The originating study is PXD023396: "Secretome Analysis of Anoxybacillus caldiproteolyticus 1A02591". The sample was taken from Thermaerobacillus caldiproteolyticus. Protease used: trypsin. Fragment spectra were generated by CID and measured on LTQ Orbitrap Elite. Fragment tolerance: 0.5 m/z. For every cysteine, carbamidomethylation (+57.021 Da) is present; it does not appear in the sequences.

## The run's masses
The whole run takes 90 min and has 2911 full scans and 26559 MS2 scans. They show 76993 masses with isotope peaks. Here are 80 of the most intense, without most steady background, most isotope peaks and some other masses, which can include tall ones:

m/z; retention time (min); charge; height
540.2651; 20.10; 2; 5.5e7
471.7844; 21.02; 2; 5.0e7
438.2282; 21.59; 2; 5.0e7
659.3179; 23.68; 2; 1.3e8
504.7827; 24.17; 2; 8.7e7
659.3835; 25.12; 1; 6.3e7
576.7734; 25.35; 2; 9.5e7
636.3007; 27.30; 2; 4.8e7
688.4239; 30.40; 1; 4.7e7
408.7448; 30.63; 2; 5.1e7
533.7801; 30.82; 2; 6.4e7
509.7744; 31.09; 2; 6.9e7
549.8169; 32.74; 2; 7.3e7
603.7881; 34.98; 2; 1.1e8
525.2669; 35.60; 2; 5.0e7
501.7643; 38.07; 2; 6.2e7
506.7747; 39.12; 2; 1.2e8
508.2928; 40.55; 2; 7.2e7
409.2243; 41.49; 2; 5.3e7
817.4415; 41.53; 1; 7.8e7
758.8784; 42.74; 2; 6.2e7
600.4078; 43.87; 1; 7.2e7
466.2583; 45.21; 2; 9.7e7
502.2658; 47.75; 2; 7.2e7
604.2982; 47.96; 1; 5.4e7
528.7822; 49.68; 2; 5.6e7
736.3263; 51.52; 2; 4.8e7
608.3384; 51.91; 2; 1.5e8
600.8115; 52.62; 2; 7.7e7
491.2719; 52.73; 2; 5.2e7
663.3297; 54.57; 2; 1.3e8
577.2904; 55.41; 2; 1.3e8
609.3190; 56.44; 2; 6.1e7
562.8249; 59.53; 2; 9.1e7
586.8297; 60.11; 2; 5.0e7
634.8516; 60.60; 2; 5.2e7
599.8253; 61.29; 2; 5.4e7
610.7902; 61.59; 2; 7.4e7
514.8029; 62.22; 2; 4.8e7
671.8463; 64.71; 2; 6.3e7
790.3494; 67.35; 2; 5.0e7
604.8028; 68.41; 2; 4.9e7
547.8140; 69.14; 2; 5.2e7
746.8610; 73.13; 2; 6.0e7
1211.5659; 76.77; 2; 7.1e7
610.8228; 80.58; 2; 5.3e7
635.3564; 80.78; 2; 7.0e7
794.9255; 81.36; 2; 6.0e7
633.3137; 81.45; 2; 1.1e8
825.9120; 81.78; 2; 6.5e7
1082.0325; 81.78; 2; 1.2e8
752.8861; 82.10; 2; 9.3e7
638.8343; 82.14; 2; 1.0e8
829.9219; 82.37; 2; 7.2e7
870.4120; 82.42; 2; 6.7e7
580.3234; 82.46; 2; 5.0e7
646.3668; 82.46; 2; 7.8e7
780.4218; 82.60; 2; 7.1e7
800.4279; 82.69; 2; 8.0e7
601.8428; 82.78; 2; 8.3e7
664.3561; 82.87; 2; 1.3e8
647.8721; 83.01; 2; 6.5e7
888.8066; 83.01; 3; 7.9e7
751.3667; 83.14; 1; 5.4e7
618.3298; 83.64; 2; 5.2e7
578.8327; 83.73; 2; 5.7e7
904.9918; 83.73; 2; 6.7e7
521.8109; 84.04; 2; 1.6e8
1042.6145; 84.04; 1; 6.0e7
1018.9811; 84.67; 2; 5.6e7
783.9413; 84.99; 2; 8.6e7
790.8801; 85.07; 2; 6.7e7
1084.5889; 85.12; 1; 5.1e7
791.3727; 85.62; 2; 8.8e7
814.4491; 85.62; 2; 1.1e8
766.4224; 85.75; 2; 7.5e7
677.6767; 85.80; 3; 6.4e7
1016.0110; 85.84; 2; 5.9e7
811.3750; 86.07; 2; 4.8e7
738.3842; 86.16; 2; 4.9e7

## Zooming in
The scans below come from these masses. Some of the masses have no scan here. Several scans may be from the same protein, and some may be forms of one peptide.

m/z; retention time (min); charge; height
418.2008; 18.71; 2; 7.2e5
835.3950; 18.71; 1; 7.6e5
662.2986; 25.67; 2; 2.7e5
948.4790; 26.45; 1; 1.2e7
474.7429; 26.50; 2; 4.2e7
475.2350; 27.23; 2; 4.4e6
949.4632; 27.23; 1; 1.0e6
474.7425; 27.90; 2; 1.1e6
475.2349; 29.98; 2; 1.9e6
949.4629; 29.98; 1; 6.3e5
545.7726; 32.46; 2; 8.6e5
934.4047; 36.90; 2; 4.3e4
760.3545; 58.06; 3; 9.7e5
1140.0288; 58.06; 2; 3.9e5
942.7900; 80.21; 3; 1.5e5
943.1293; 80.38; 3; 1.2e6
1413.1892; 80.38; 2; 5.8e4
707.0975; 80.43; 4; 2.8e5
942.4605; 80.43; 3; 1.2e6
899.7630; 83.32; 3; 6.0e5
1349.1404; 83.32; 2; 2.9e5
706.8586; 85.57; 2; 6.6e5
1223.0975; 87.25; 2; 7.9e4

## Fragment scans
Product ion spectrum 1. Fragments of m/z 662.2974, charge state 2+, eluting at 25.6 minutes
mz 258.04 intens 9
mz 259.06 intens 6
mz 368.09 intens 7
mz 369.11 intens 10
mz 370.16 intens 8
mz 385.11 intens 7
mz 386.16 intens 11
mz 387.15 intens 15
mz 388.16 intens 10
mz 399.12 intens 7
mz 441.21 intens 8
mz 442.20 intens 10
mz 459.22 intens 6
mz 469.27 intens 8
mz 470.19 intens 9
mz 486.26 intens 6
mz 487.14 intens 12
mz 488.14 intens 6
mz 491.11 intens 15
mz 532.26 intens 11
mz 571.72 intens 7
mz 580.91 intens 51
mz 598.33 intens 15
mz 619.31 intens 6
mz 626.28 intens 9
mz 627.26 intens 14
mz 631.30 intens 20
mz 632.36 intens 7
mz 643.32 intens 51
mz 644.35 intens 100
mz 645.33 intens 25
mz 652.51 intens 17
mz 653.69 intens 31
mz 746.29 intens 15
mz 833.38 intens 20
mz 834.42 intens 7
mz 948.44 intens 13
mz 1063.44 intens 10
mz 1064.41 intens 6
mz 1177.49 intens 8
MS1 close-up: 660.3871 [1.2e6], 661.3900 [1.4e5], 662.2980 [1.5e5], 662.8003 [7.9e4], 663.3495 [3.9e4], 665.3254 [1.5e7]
Candidates, best first: {"YPDDSPENMKK": "98%"}
Protein: Peroxiredoxin (HNR31_002113, A0A7V9Z7E9, Thermaerobacillus caldiproteolyticus)
Fragment ions: {"b4": 491.11, "y9++": 532.26, "y10-H2O++": 571.72, "y10++": 580.91, "y5-H2O": 631.30, "precursor-H2O++": 653.69, "y6": 746.29, "y7": 833.38, "y7 13C": 834.42, "y8": 948.44, "y9": 1063.44, "y9 13C": 1064.41, "b10": 1177.49}

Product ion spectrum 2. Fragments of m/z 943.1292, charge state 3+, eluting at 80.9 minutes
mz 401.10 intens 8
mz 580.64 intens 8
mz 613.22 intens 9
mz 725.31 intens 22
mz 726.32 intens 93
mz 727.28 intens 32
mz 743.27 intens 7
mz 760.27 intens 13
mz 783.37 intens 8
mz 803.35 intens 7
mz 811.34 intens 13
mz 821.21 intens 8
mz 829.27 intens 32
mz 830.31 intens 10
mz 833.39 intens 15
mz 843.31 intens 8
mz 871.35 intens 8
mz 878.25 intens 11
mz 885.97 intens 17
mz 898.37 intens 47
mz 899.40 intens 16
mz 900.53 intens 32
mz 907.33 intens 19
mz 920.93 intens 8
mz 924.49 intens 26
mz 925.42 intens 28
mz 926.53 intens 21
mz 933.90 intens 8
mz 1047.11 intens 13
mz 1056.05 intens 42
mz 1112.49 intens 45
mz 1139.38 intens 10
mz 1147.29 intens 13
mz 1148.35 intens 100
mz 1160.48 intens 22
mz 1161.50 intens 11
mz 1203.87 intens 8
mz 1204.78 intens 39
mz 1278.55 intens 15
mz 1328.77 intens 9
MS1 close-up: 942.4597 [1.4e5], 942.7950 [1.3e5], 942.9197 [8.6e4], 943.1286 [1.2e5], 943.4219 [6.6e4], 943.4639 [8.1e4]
Candidates, best first: {"GITFIAINSN(deam)DVEKYPDDSPENMKK picked at isotope +1": "60%", "GITFIAINSNDVEKYPDDSPENMKK picked at isotope +2": "15%", "GITFIAIN(deam)SNDVEKYPDDSPENMKK picked at isotope +1": "15%"}
Protein: Peroxiredoxin (HNR31_002113, A0A7V9Z7E9, Thermaerobacillus caldiproteolyticus)
Fragment ions, taking the likeliest candidate: {"b4-H2O": 401.10, "y10++": 580.64, "y12++": 726.32, "b14-H2O++": 743.27, "y21+++": 803.35, "y7": 833.39, "y15++": 898.37, "b9-NH3": 900.53, "y18-H2O++": 1047.11, "y18++": 1056.05, "y19++": 1112.49, "y20++": 1148.35, "y10": 1160.48, "y10 13C": 1161.50, "y21++": 1204.78, "y22++": 1278.55, "y23++": 1328.77}

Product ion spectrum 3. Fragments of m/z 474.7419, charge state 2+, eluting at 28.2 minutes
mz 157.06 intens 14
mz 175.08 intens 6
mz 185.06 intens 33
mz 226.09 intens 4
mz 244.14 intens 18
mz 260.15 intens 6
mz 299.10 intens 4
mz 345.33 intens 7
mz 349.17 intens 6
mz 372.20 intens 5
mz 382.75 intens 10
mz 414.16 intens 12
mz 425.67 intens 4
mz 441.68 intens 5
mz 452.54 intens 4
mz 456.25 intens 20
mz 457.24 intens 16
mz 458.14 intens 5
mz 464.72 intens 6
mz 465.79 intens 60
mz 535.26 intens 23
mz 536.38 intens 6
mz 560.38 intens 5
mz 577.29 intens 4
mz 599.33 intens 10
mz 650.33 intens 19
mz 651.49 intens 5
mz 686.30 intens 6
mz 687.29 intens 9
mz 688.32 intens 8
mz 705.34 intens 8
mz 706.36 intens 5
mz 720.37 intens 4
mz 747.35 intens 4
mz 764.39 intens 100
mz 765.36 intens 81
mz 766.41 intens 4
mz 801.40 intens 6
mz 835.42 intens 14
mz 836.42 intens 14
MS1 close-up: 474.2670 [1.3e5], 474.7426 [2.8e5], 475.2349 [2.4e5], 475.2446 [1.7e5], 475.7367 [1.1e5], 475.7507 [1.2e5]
Candidates, best first: {"LANDYQPK": "99%"}
Protein: Peroxiredoxin (HNR31_002113, A0A7V9Z7E9, Thermaerobacillus caldiproteolyticus)
Fragment ions: {"a2": 157.06, "b2": 185.06, "y2-H2O": 226.09, "y2": 244.14, "b3": 299.10, "y3": 372.20, "y6++": 382.75, "b4": 414.16, "precursor-H2O++": 465.79, "y4": 535.26, "y4 13C": 536.38, "b5": 577.29, "y5": 650.33, "y5 13C": 651.49, "b6-H2O": 687.29, "b6": 705.34, "b6 13C": 706.36, "y6-NH3": 747.35, "y6": 764.39, "y7": 835.42}

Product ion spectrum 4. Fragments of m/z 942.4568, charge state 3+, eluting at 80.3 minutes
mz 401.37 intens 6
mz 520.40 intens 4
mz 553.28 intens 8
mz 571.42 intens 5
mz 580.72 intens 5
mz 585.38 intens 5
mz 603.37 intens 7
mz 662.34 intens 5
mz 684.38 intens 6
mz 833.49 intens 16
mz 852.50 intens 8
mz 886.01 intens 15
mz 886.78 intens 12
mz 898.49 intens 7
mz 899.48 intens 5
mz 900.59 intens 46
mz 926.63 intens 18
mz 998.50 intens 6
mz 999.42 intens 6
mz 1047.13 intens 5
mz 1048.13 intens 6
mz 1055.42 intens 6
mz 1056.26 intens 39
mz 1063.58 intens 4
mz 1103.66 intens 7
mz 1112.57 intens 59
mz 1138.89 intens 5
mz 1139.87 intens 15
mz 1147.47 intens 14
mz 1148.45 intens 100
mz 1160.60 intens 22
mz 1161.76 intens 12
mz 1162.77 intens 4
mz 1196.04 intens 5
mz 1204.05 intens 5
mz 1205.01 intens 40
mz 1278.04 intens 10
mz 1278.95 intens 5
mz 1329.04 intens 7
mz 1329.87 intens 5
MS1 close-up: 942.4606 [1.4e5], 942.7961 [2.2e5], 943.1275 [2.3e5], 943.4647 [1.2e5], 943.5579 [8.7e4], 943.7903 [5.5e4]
Against scan 1, this peptide measures about 1501.77 Da heavier. The peaks in common include scan 1's y7, y9 and y10++.
Candidates, best first: {"GITFIAINSNDVEKYPDDSPENMKK": "90%"}
Protein: Peroxiredoxin (HNR31_002113, A0A7V9Z7E9, Thermaerobacillus caldiproteolyticus)
Fragment ions: {"b4-H2O": 401.37, "y4": 520.40, "y10++": 580.72, "b6-H2O": 585.38, "b6": 603.37, "y11++": 662.34, "y7": 833.49, "y23+++": 886.01, "b9-NH3": 900.59, "y17++": 998.50, "y18++": 1055.42, "y9": 1063.58, "y20++": 1147.47, "y10": 1160.60, "y10 13C": 1161.76, "y21++": 1204.05, "y22++": 1278.04}

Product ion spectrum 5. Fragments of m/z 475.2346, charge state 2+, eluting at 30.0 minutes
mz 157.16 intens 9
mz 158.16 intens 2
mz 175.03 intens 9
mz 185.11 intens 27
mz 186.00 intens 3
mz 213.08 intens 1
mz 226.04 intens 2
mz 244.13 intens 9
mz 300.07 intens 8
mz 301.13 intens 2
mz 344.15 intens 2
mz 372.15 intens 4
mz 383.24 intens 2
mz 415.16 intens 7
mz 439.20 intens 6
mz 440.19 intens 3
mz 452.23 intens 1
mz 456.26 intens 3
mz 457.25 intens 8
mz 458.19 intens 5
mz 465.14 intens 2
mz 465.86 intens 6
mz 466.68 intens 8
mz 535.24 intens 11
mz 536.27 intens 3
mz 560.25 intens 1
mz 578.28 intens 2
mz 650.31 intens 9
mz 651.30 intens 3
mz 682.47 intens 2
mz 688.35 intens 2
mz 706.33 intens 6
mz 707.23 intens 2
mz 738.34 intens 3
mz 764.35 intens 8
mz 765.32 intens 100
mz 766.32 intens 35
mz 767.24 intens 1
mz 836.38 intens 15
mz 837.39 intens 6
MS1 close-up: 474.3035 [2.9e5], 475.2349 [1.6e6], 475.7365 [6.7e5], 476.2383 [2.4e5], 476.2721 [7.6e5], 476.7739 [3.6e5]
Compared with scan 3, the neutral mass is about 0.99 Da heavier. Recurring here: that scan's b2, y2, y3, y4, y5 and y6++.
Candidates, best first: {"LAN(deam)DYQPK": "99%"}
Protein: Peroxiredoxin (HNR31_002113, A0A7V9Z7E9, Thermaerobacillus caldiproteolyticus)
Fragment ions: {"a2": 157.16, "b2": 185.11, "y2": 244.13, "b3": 300.07, "y3": 372.15, "y6++": 383.24, "b4": 415.16, "y4": 535.24, "y4 13C": 536.27, "b5-H2O": 560.25, "b5": 578.28, "y5": 650.31, "y5 13C": 651.30, "b6": 706.33, "b6 13C": 707.23, "y6": 765.32, "y6 13C": 766.32, "y7": 836.38, "y7 13C": 837.39}

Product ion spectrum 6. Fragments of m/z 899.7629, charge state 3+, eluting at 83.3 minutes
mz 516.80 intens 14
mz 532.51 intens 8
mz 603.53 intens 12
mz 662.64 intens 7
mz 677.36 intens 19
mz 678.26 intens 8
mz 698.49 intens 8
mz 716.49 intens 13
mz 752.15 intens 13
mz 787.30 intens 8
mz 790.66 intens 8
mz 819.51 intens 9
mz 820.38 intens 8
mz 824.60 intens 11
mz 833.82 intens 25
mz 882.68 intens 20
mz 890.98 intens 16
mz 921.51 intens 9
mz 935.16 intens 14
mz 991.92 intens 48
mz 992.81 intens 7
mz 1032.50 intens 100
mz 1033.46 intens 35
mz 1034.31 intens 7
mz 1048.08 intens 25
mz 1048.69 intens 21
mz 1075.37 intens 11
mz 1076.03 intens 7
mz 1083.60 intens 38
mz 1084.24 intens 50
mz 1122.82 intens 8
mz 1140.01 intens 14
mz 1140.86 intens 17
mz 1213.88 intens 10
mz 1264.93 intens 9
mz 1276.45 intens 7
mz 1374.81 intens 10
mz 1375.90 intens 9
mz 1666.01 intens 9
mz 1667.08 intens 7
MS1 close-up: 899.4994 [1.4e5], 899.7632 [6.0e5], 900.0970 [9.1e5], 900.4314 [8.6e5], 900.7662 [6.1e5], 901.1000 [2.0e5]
Against scan 4, the neutral mass is about 128.08 Da lighter. Shared peaks include that scan's b6. Moved by the same mass, divided by the ion's charge: scan 4's y10 to 1032.50 (y9 here), y20++ to 1083.60 (y19++ here), y21++ to 1140.01 (y20++ here), y22++ to 1213.88 (y21++ here).
Candidates, best first: {"GITFIAINSNDVEKYPDDSPENMK": "99%"}
Protein: Peroxiredoxin (HNR31_002113, A0A7V9Z7E9, Thermaerobacillus caldiproteolyticus)
Fragment ions: {"b5": 532.51, "b6": 603.53, "y11++": 662.64, "b7-H2O": 698.49, "b7": 716.49, "b14++": 752.15, "b15-H2O++": 824.60, "b15++ or y14++": 833.82, "y15++": 890.98, "y17++": 991.92, "y9": 1032.50, "y9 13C": 1033.46, "y18++": 1048.08, "y19++": 1083.60, "y20++": 1140.01, "y21++": 1213.88, "b23++": 1276.45, "b13": 1374.81, "b13 13C": 1375.90, "b15": 1666.01, "b15 13C": 1667.08}

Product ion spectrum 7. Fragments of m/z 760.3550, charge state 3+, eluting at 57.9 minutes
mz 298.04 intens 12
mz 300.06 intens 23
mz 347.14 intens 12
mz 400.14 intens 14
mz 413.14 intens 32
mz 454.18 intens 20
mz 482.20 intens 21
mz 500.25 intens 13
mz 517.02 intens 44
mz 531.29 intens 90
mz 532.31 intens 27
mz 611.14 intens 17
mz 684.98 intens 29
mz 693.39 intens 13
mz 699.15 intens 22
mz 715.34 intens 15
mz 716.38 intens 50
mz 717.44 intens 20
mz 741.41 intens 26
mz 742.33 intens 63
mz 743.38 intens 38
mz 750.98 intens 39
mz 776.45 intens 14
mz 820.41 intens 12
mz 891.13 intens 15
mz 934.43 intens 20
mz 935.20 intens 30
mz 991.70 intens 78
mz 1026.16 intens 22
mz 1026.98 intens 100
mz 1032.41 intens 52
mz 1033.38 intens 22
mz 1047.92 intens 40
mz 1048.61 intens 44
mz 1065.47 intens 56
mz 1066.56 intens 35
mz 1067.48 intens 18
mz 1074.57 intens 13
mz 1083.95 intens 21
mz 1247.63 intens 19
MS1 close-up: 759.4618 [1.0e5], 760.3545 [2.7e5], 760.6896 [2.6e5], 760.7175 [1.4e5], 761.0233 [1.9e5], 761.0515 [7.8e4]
Relative to scan 6, this peptide measures about 418.22 Da lighter. The peaks in common include that scan's y9, y15++, y17++, y18++ and y19++. Moved by the same mass: that scan's b7 to 298.04 (b3 here), b15 to 1247.63 (b11 here).
Candidates, best first: {"IAINSNDVEKYPDDSPENMK": "99%"}
Protein: Peroxiredoxin (HNR31_002113, A0A7V9Z7E9, Thermaerobacillus caldiproteolyticus)
Fragment ions: {"b3": 298.04, "b5-NH3": 482.20, "y9++": 517.02, "y18+++": 699.15, "y13++": 776.45, "y7": 820.41, "y15++": 891.13, "y16++": 934.43, "y17++": 991.70, "y9": 1032.41, "y9 13C": 1033.38, "y18++": 1047.92, "y19-H2O++": 1074.57, "y19++": 1083.95, "b11": 1247.63}

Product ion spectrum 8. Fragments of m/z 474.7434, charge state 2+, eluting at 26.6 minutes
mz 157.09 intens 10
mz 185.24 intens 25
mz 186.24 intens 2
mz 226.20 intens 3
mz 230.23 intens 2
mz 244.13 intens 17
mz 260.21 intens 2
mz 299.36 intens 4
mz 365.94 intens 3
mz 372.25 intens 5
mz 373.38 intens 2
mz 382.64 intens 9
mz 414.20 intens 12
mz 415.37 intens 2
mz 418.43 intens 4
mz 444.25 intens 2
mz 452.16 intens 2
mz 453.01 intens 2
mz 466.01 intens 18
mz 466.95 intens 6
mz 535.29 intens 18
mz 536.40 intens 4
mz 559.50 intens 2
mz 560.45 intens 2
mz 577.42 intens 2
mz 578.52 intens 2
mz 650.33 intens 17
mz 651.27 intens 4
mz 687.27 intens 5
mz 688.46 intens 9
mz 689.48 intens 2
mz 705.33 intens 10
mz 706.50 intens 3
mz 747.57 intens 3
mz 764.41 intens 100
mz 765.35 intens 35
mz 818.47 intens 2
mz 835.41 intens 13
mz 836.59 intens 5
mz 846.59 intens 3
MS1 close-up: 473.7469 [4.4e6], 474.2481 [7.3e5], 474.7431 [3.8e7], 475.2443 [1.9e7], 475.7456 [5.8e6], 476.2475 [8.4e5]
Same precursor as scan 3, but 2 min earlier. The peaks in common include scan 3's b6, y2, y3, y4, y5, y6, y6++ and y7.
Candidates, best first: {"LANDYQPK": "99%"}
Protein: Peroxiredoxin (HNR31_002113, A0A7V9Z7E9, Thermaerobacillus caldiproteolyticus)
Fragment ions: {"a2": 157.09, "b2": 185.24, "y2-H2O": 226.20, "y2": 244.13, "b3": 299.36, "y3": 372.25, "y6++": 382.64, "b4": 414.20, "b4 13C": 415.37, "y7++": 418.43, "precursor-H2O++": 466.01, "y4": 535.29, "y4 13C": 536.40, "b5": 577.42, "y5": 650.33, "y5 13C": 651.27, "b6-H2O": 687.27, "b6-NH3": 688.46, "b6-NH3 13C": 689.48, "b6": 705.33, "b6 13C": 706.50, "y6": 764.41, "y6 13C": 765.35, "y7": 835.41, "y7 13C": 836.59}

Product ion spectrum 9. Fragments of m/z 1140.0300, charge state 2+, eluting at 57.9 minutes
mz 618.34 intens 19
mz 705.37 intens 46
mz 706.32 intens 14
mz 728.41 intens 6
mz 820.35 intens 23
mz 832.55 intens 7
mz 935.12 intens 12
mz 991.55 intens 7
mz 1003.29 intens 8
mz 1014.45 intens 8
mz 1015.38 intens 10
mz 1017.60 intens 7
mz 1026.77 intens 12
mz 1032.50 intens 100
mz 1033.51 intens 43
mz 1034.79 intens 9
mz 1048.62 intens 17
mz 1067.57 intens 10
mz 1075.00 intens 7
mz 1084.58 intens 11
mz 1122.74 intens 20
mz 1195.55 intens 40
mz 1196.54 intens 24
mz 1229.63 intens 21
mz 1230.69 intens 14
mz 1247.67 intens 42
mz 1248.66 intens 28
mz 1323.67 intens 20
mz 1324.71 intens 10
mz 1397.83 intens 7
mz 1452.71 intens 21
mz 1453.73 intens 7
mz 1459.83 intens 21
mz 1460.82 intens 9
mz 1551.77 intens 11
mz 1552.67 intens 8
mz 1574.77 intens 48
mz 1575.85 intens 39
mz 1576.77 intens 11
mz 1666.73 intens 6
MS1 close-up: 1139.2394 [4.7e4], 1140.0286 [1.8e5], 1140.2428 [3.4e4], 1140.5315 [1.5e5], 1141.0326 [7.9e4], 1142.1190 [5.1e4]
The same neutral mass as scan 7, at another charge and at about the same time. The peaks in common include that scan's b11, y7, y9 and y17++.
Candidates, best first: {"IAINSNDVEKYPDDSPENMK": "99%"}
Protein: Peroxiredoxin (HNR31_002113, A0A7V9Z7E9, Thermaerobacillus caldiproteolyticus)
Fragment ions: {"y5": 618.34, "y6": 705.37, "y6 13C": 706.32, "b7": 728.41, "y7": 820.35, "y17++": 991.55, "y9-H2O": 1014.45, "y9-NH3": 1015.38, "y9": 1032.50, "y9 13C": 1033.51, "b10-NH3": 1067.57, "b10": 1084.58, "y10": 1195.55, "y10 13C": 1196.54, "b11-H2O": 1229.63, "b11": 1247.67, "b11 13C": 1248.66, "y11": 1323.67, "y11 13C": 1324.71, "y12": 1452.71, "y12 13C": 1453.73, "b13": 1459.83, "b13 13C": 1460.82, "y13": 1551.77, "y13 13C": 1552.67, "b14": 1574.77, "b14 13C": 1575.85, "y14": 1666.73}

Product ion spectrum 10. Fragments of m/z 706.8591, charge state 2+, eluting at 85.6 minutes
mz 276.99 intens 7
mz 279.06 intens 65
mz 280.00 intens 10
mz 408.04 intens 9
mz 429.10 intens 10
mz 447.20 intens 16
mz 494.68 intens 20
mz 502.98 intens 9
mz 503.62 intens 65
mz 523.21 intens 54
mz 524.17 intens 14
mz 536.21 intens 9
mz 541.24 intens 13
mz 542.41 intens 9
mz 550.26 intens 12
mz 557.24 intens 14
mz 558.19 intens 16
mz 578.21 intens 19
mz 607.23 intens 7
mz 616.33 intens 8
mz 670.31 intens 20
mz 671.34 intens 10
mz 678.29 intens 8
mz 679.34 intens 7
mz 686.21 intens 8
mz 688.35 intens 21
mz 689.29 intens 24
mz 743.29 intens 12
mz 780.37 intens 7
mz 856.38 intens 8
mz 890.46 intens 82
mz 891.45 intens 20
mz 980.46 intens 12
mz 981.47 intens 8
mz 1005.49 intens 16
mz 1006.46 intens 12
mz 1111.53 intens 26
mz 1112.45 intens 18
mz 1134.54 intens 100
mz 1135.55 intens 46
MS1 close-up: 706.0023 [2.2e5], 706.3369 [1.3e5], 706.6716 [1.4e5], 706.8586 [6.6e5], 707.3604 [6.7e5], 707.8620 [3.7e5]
Candidates, best first: {"KVAEELGYPFPY": "99%"}
Protein: Peroxiredoxin (HNR31_002113, A0A7V9Z7E9, Thermaerobacillus caldiproteolyticus)
Fragment ions: {"y2": 279.06, "y4": 523.21, "y4 13C": 524.17, "b5": 557.24, "b11-H2O++": 607.23, "b11++": 616.33, "b6": 670.31, "b6 13C": 671.34, "y5": 686.21, "y6": 743.29, "y7": 856.38, "b8": 890.46, "b8 13C": 891.45, "b10": 1134.54, "b10 13C": 1135.55}

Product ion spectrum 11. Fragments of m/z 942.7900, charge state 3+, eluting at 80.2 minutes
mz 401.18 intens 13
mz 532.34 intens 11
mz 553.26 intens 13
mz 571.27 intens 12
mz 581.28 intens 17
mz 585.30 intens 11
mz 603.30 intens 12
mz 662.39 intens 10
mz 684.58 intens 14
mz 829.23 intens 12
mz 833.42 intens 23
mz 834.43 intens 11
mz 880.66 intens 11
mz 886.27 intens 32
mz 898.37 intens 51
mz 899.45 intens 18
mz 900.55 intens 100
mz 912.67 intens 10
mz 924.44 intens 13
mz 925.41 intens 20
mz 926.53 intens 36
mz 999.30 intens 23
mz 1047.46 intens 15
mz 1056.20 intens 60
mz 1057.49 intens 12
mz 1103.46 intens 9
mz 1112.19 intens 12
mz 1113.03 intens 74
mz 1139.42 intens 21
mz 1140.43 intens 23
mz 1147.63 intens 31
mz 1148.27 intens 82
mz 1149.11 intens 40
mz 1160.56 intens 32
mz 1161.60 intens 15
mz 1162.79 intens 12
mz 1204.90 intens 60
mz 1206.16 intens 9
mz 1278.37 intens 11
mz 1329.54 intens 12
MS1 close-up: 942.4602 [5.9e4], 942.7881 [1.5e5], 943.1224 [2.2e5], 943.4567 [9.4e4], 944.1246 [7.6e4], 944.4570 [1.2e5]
Against scan 4, this peptide measures about 1.00 Da heavier. The peaks in common include that scan's b6, y22++ and y23+++.
Candidates, best first: {"GITFIAINSNDVEKYPDDSPEN(deam)MKK": "60%", "GITFIAINSN(deam)DVEKYPDDSPENMKK": "20%"}
Protein: Peroxiredoxin (HNR31_002113, A0A7V9Z7E9, Thermaerobacillus caldiproteolyticus), if the peptide is right
Fragment ions, taking the likeliest candidate: {"b4-H2O": 401.18, "b5": 532.34, "y10++": 581.28, "b6-H2O": 585.30, "b6": 603.30, "b15++": 833.42, "y23+++": 886.27, "y15++": 898.37, "b9-NH3": 900.55, "y17++": 999.30, "y18++": 1056.20, "y19-H2O++": 1103.46, "y20++": 1148.27, "y21++": 1204.90, "y22++": 1278.37}

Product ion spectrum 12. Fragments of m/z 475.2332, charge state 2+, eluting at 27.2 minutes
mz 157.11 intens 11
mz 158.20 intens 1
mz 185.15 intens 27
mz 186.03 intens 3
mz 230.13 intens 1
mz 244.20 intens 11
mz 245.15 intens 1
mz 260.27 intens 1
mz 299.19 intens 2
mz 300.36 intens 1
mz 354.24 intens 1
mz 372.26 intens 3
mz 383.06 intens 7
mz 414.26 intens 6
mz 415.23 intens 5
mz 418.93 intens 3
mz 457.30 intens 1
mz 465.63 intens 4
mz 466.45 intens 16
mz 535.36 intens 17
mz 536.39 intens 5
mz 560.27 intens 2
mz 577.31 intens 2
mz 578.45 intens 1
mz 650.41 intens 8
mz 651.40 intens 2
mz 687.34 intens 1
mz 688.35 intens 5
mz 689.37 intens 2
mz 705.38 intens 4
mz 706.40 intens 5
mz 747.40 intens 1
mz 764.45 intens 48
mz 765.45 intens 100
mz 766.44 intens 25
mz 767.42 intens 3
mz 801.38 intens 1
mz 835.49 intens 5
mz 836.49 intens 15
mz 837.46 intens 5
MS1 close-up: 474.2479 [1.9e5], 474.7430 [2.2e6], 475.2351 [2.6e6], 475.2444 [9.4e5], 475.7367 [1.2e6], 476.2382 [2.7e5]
The same precursor as scan 5, but 3 min earlier. Recurring here: scan 5's b4, b6, y2, y3, y4, y5, y6 and y7.
Candidates, best first: {"LAN(deam)DYQPK": "95%"}
Protein: Peroxiredoxin (HNR31_002113, A0A7V9Z7E9, Thermaerobacillus caldiproteolyticus)
Fragment ions: {"a2": 157.11, "b2": 185.15, "y2": 244.20, "y3": 372.26, "b4": 415.23, "y7++": 418.93, "precursor-H2O++": 466.45, "y4": 535.36, "y4 13C": 536.39, "b5-H2O": 560.27, "y5": 650.41, "y5 13C": 651.40, "b6-H2O": 688.35, "b6": 706.40, "y6-H2O": 747.40, "y6": 765.45, "y6 13C": 766.44, "y7": 836.49, "y7 13C": 837.46}

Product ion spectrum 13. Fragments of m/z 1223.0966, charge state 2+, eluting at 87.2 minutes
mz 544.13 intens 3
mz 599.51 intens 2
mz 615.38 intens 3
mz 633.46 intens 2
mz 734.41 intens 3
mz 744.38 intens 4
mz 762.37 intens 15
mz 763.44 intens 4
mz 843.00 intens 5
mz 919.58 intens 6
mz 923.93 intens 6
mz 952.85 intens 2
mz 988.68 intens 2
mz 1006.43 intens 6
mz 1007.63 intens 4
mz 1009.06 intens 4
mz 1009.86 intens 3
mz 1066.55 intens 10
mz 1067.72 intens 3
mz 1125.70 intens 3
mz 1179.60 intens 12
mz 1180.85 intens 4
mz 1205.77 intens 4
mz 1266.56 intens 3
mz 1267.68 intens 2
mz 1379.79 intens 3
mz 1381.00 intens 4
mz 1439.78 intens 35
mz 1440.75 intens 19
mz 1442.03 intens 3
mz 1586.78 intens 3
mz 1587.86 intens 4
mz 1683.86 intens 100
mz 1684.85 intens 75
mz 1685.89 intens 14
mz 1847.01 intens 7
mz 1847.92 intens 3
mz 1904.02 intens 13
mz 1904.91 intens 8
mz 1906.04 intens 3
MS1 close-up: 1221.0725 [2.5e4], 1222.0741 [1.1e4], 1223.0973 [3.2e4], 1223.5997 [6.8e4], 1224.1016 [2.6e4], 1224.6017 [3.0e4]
Candidates, best first: {"VAEELGYPFPYLFDETQEVAK": "90%"}
Protein: Peroxiredoxin (HNR31_002113, A0A7V9Z7E9, Thermaerobacillus caldiproteolyticus)
Fragment ions: {"b6": 599.51, "a7": 734.41, "b7-H2O": 744.38, "b7": 762.37, "b7 13C": 763.44, "y8": 919.58, "y15++": 923.93, "b9": 1006.43, "b9 13C": 1007.63, "y17++": 1009.06, "y9": 1066.55, "y9 13C": 1067.72, "y10": 1179.60, "b11": 1266.56, "b11 13C": 1267.68, "b12": 1379.79, "y12": 1439.78, "y12 13C": 1440.75, "y13": 1586.78, "y13 13C": 1587.86, "y14": 1683.86, "y14 13C": 1684.85, "y15": 1847.01, "y15 13C": 1847.92, "y16": 1904.02, "y16 13C": 1904.91}

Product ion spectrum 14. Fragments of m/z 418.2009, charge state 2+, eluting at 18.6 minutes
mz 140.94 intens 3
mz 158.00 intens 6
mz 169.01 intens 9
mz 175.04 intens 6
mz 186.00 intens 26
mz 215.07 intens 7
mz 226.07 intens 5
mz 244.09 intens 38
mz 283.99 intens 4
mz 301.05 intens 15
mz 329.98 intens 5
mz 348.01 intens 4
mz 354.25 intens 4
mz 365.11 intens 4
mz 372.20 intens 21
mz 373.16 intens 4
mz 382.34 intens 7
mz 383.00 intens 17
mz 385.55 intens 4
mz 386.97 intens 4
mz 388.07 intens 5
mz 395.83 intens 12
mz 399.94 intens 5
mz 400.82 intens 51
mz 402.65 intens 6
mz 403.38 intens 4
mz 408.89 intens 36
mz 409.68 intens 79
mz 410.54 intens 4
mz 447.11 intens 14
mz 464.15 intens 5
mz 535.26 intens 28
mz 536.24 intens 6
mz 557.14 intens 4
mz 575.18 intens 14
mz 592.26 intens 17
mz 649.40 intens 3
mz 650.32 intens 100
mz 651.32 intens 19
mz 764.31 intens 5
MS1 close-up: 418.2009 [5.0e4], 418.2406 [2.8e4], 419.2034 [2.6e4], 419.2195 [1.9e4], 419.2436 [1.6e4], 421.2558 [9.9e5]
Against scan 3, this peptide measures about 113.08 Da lighter. Shared peaks include that scan's y2, y3, y4, y5, y6 and y6++. Moved by the same mass: scan 3's b3 to 186.00 (b2 here), b4 to 301.05 (b3 here), b5 to 464.15 (b4 here), b6 to 592.26 (b5 here).
Candidates, best first: {"ANDYQPK": "99%"}
Protein: Peroxiredoxin (HNR31_002113, A0A7V9Z7E9, Thermaerobacillus caldiproteolyticus)
Fragment ions: {"a2": 158.00, "b2-NH3": 169.01, "b2": 186.00, "y2-H2O": 226.07, "y2": 244.09, "b3-NH3": 283.99, "b3": 301.05, "y3-H2O": 354.25, "y3": 372.20, "y3 13C": 373.16, "y6++": 383.00, "precursor-H2O++": 408.89, "b4-NH3": 447.11, "b4": 464.15, "y4": 535.26, "y4 13C": 536.24, "b5-NH3": 575.18, "b5": 592.26, "y5": 650.32, "y5 13C": 651.32, "y6": 764.31}

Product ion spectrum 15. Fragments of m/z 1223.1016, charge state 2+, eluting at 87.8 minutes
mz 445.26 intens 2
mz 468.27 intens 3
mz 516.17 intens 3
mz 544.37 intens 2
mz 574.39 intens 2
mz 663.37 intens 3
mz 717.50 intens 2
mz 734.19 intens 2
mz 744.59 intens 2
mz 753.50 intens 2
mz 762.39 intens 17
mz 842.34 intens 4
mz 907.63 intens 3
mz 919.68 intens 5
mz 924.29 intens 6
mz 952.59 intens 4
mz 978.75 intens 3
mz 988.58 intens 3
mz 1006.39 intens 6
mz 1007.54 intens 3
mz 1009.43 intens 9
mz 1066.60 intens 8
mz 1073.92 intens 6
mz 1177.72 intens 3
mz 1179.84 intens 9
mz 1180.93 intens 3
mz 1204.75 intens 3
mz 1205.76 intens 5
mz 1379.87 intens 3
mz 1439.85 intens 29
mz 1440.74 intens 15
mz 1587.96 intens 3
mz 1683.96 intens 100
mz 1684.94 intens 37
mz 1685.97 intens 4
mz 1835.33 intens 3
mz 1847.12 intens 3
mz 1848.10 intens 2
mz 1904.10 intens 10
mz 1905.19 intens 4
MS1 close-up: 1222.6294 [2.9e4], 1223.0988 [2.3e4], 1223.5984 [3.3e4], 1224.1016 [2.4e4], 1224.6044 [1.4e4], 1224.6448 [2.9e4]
Same precursor as scan 13. The peaks in common include that scan's y9, y10, y12, y14, y15, y15++, y16 and y17++.
Candidates, best first: {"VAEELGYPFPYLFDETQEVAK": "99%"}
Protein: Peroxiredoxin (HNR31_002113, A0A7V9Z7E9, Thermaerobacillus caldiproteolyticus)
Fragment ions: {"y5": 574.39, "b7-H2O": 744.59, "b7": 762.39, "y8": 919.68, "y15++": 924.29, "y16++": 952.59, "a9": 978.75, "b9-H2O": 988.58, "y17++": 1009.43, "y9": 1066.60, "y18++": 1073.92, "y10": 1179.84, "y10 13C": 1180.93, "b12": 1379.87, "y12": 1439.85, "y12 13C": 1440.74, "y14": 1683.96, "y14 13C": 1684.94, "y15": 1847.12, "y15 13C": 1848.10, "y16": 1904.10, "y16 13C": 1905.19}

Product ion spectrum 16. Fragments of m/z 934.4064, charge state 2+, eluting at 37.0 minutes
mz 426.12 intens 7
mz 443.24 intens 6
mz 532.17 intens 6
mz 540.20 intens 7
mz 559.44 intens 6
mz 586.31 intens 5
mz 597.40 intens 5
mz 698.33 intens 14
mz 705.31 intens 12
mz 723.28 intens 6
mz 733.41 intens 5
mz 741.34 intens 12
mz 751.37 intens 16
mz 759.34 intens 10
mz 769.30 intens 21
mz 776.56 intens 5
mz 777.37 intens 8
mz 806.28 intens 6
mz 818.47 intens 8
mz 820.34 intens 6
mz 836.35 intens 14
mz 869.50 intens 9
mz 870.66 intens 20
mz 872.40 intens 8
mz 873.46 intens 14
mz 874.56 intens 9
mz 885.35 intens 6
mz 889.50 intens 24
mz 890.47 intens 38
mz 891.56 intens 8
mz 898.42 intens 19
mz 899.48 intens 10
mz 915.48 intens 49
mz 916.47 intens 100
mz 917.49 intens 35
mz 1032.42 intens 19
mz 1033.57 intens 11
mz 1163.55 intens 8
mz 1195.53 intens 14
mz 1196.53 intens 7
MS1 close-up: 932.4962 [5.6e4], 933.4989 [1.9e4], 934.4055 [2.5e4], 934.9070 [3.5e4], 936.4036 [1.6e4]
Relative to scan 7, the neutral mass is about 411.24 Da lighter. Recurring here: scan 7's y7, y9 and y13++. Shifted by that mass: that scan's b11 to 836.35 (b7 here).
Candidates, best first: {"SNDVEKYPDDSPENMK": "75%"}
Protein: Peroxiredoxin (HNR31_002113, A0A7V9Z7E9, Thermaerobacillus caldiproteolyticus), if the peptide is right
Fragment ions: {"y6": 705.31, "y13++": 776.56, "b7-H2O": 818.47, "y7": 820.34, "b7": 836.35, "b8-H2O": 915.48, "b8-NH3": 916.47, "b8-NH3 13C": 917.49, "y9": 1032.42, "y9 13C": 1033.57, "b10": 1163.55, "y10": 1195.53, "y10 13C": 1196.53}

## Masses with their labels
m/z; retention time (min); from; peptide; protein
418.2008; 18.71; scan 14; ANDYQPK; Peroxiredoxin (A0A7V9Z7E9)
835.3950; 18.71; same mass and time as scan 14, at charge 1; ANDYQPK; Peroxiredoxin (A0A7V9Z7E9)
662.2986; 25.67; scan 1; YPDDSPENMKK; Peroxiredoxin (A0A7V9Z7E9)
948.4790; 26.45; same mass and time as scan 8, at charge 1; LANDYQPK; Peroxiredoxin (A0A7V9Z7E9)
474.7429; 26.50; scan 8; LANDYQPK; Peroxiredoxin (A0A7V9Z7E9)
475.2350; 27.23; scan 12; LAN(deam)DYQPK; Peroxiredoxin (A0A7V9Z7E9)
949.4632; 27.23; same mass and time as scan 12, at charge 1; LAN(deam)DYQPK; Peroxiredoxin (A0A7V9Z7E9)
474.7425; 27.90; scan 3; LANDYQPK; Peroxiredoxin (A0A7V9Z7E9)
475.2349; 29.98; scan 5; LAN(deam)DYQPK; Peroxiredoxin (A0A7V9Z7E9)
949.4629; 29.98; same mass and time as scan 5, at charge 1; LAN(deam)DYQPK; Peroxiredoxin (A0A7V9Z7E9)
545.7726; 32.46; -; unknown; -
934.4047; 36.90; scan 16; SNDVEKYPDDSPENMK (uncertain); Peroxiredoxin (A0A7V9Z7E9), if the peptide is right
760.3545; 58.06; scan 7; IAINSNDVEKYPDDSPENMK; Peroxiredoxin (A0A7V9Z7E9)
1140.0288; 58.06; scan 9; IAINSNDVEKYPDDSPENMK; Peroxiredoxin (A0A7V9Z7E9)
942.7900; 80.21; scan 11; GITFIAINSNDVEKYPDDSPEN(deam)MKK (uncertain); Peroxiredoxin (A0A7V9Z7E9), if the peptide is right
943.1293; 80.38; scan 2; GITFIAINSN(deam)DVEKYPDDSPENMKK picked at isotope +1 (uncertain); Peroxiredoxin (A0A7V9Z7E9)
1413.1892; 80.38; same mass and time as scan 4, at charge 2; GITFIAINSNDVEKYPDDSPENMKK; Peroxiredoxin (A0A7V9Z7E9)
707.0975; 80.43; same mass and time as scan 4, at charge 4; GITFIAINSNDVEKYPDDSPENMKK; Peroxiredoxin (A0A7V9Z7E9)
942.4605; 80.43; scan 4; GITFIAINSNDVEKYPDDSPENMKK; Peroxiredoxin (A0A7V9Z7E9)
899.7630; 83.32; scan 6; GITFIAINSNDVEKYPDDSPENMK; Peroxiredoxin (A0A7V9Z7E9)
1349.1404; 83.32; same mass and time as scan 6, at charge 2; GITFIAINSNDVEKYPDDSPENMK; Peroxiredoxin (A0A7V9Z7E9)
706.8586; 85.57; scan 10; KVAEELGYPFPY; Peroxiredoxin (A0A7V9Z7E9)
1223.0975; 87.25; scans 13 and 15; VAEELGYPFPYLFDETQEVAK; Peroxiredoxin (A0A7V9Z7E9)

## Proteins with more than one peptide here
- Scans 1, 2, 3, 4, 5, 6, 7, 8, 9, 10, 12, 13, 14 and 15: 8 peptides of Peroxiredoxin (HNR31_002113, A0A7V9Z7E9, Thermaerobacillus caldiproteolyticus). These scans cover residues 62-115 of its 186 residues. Scans 11 and 16 may belong here too.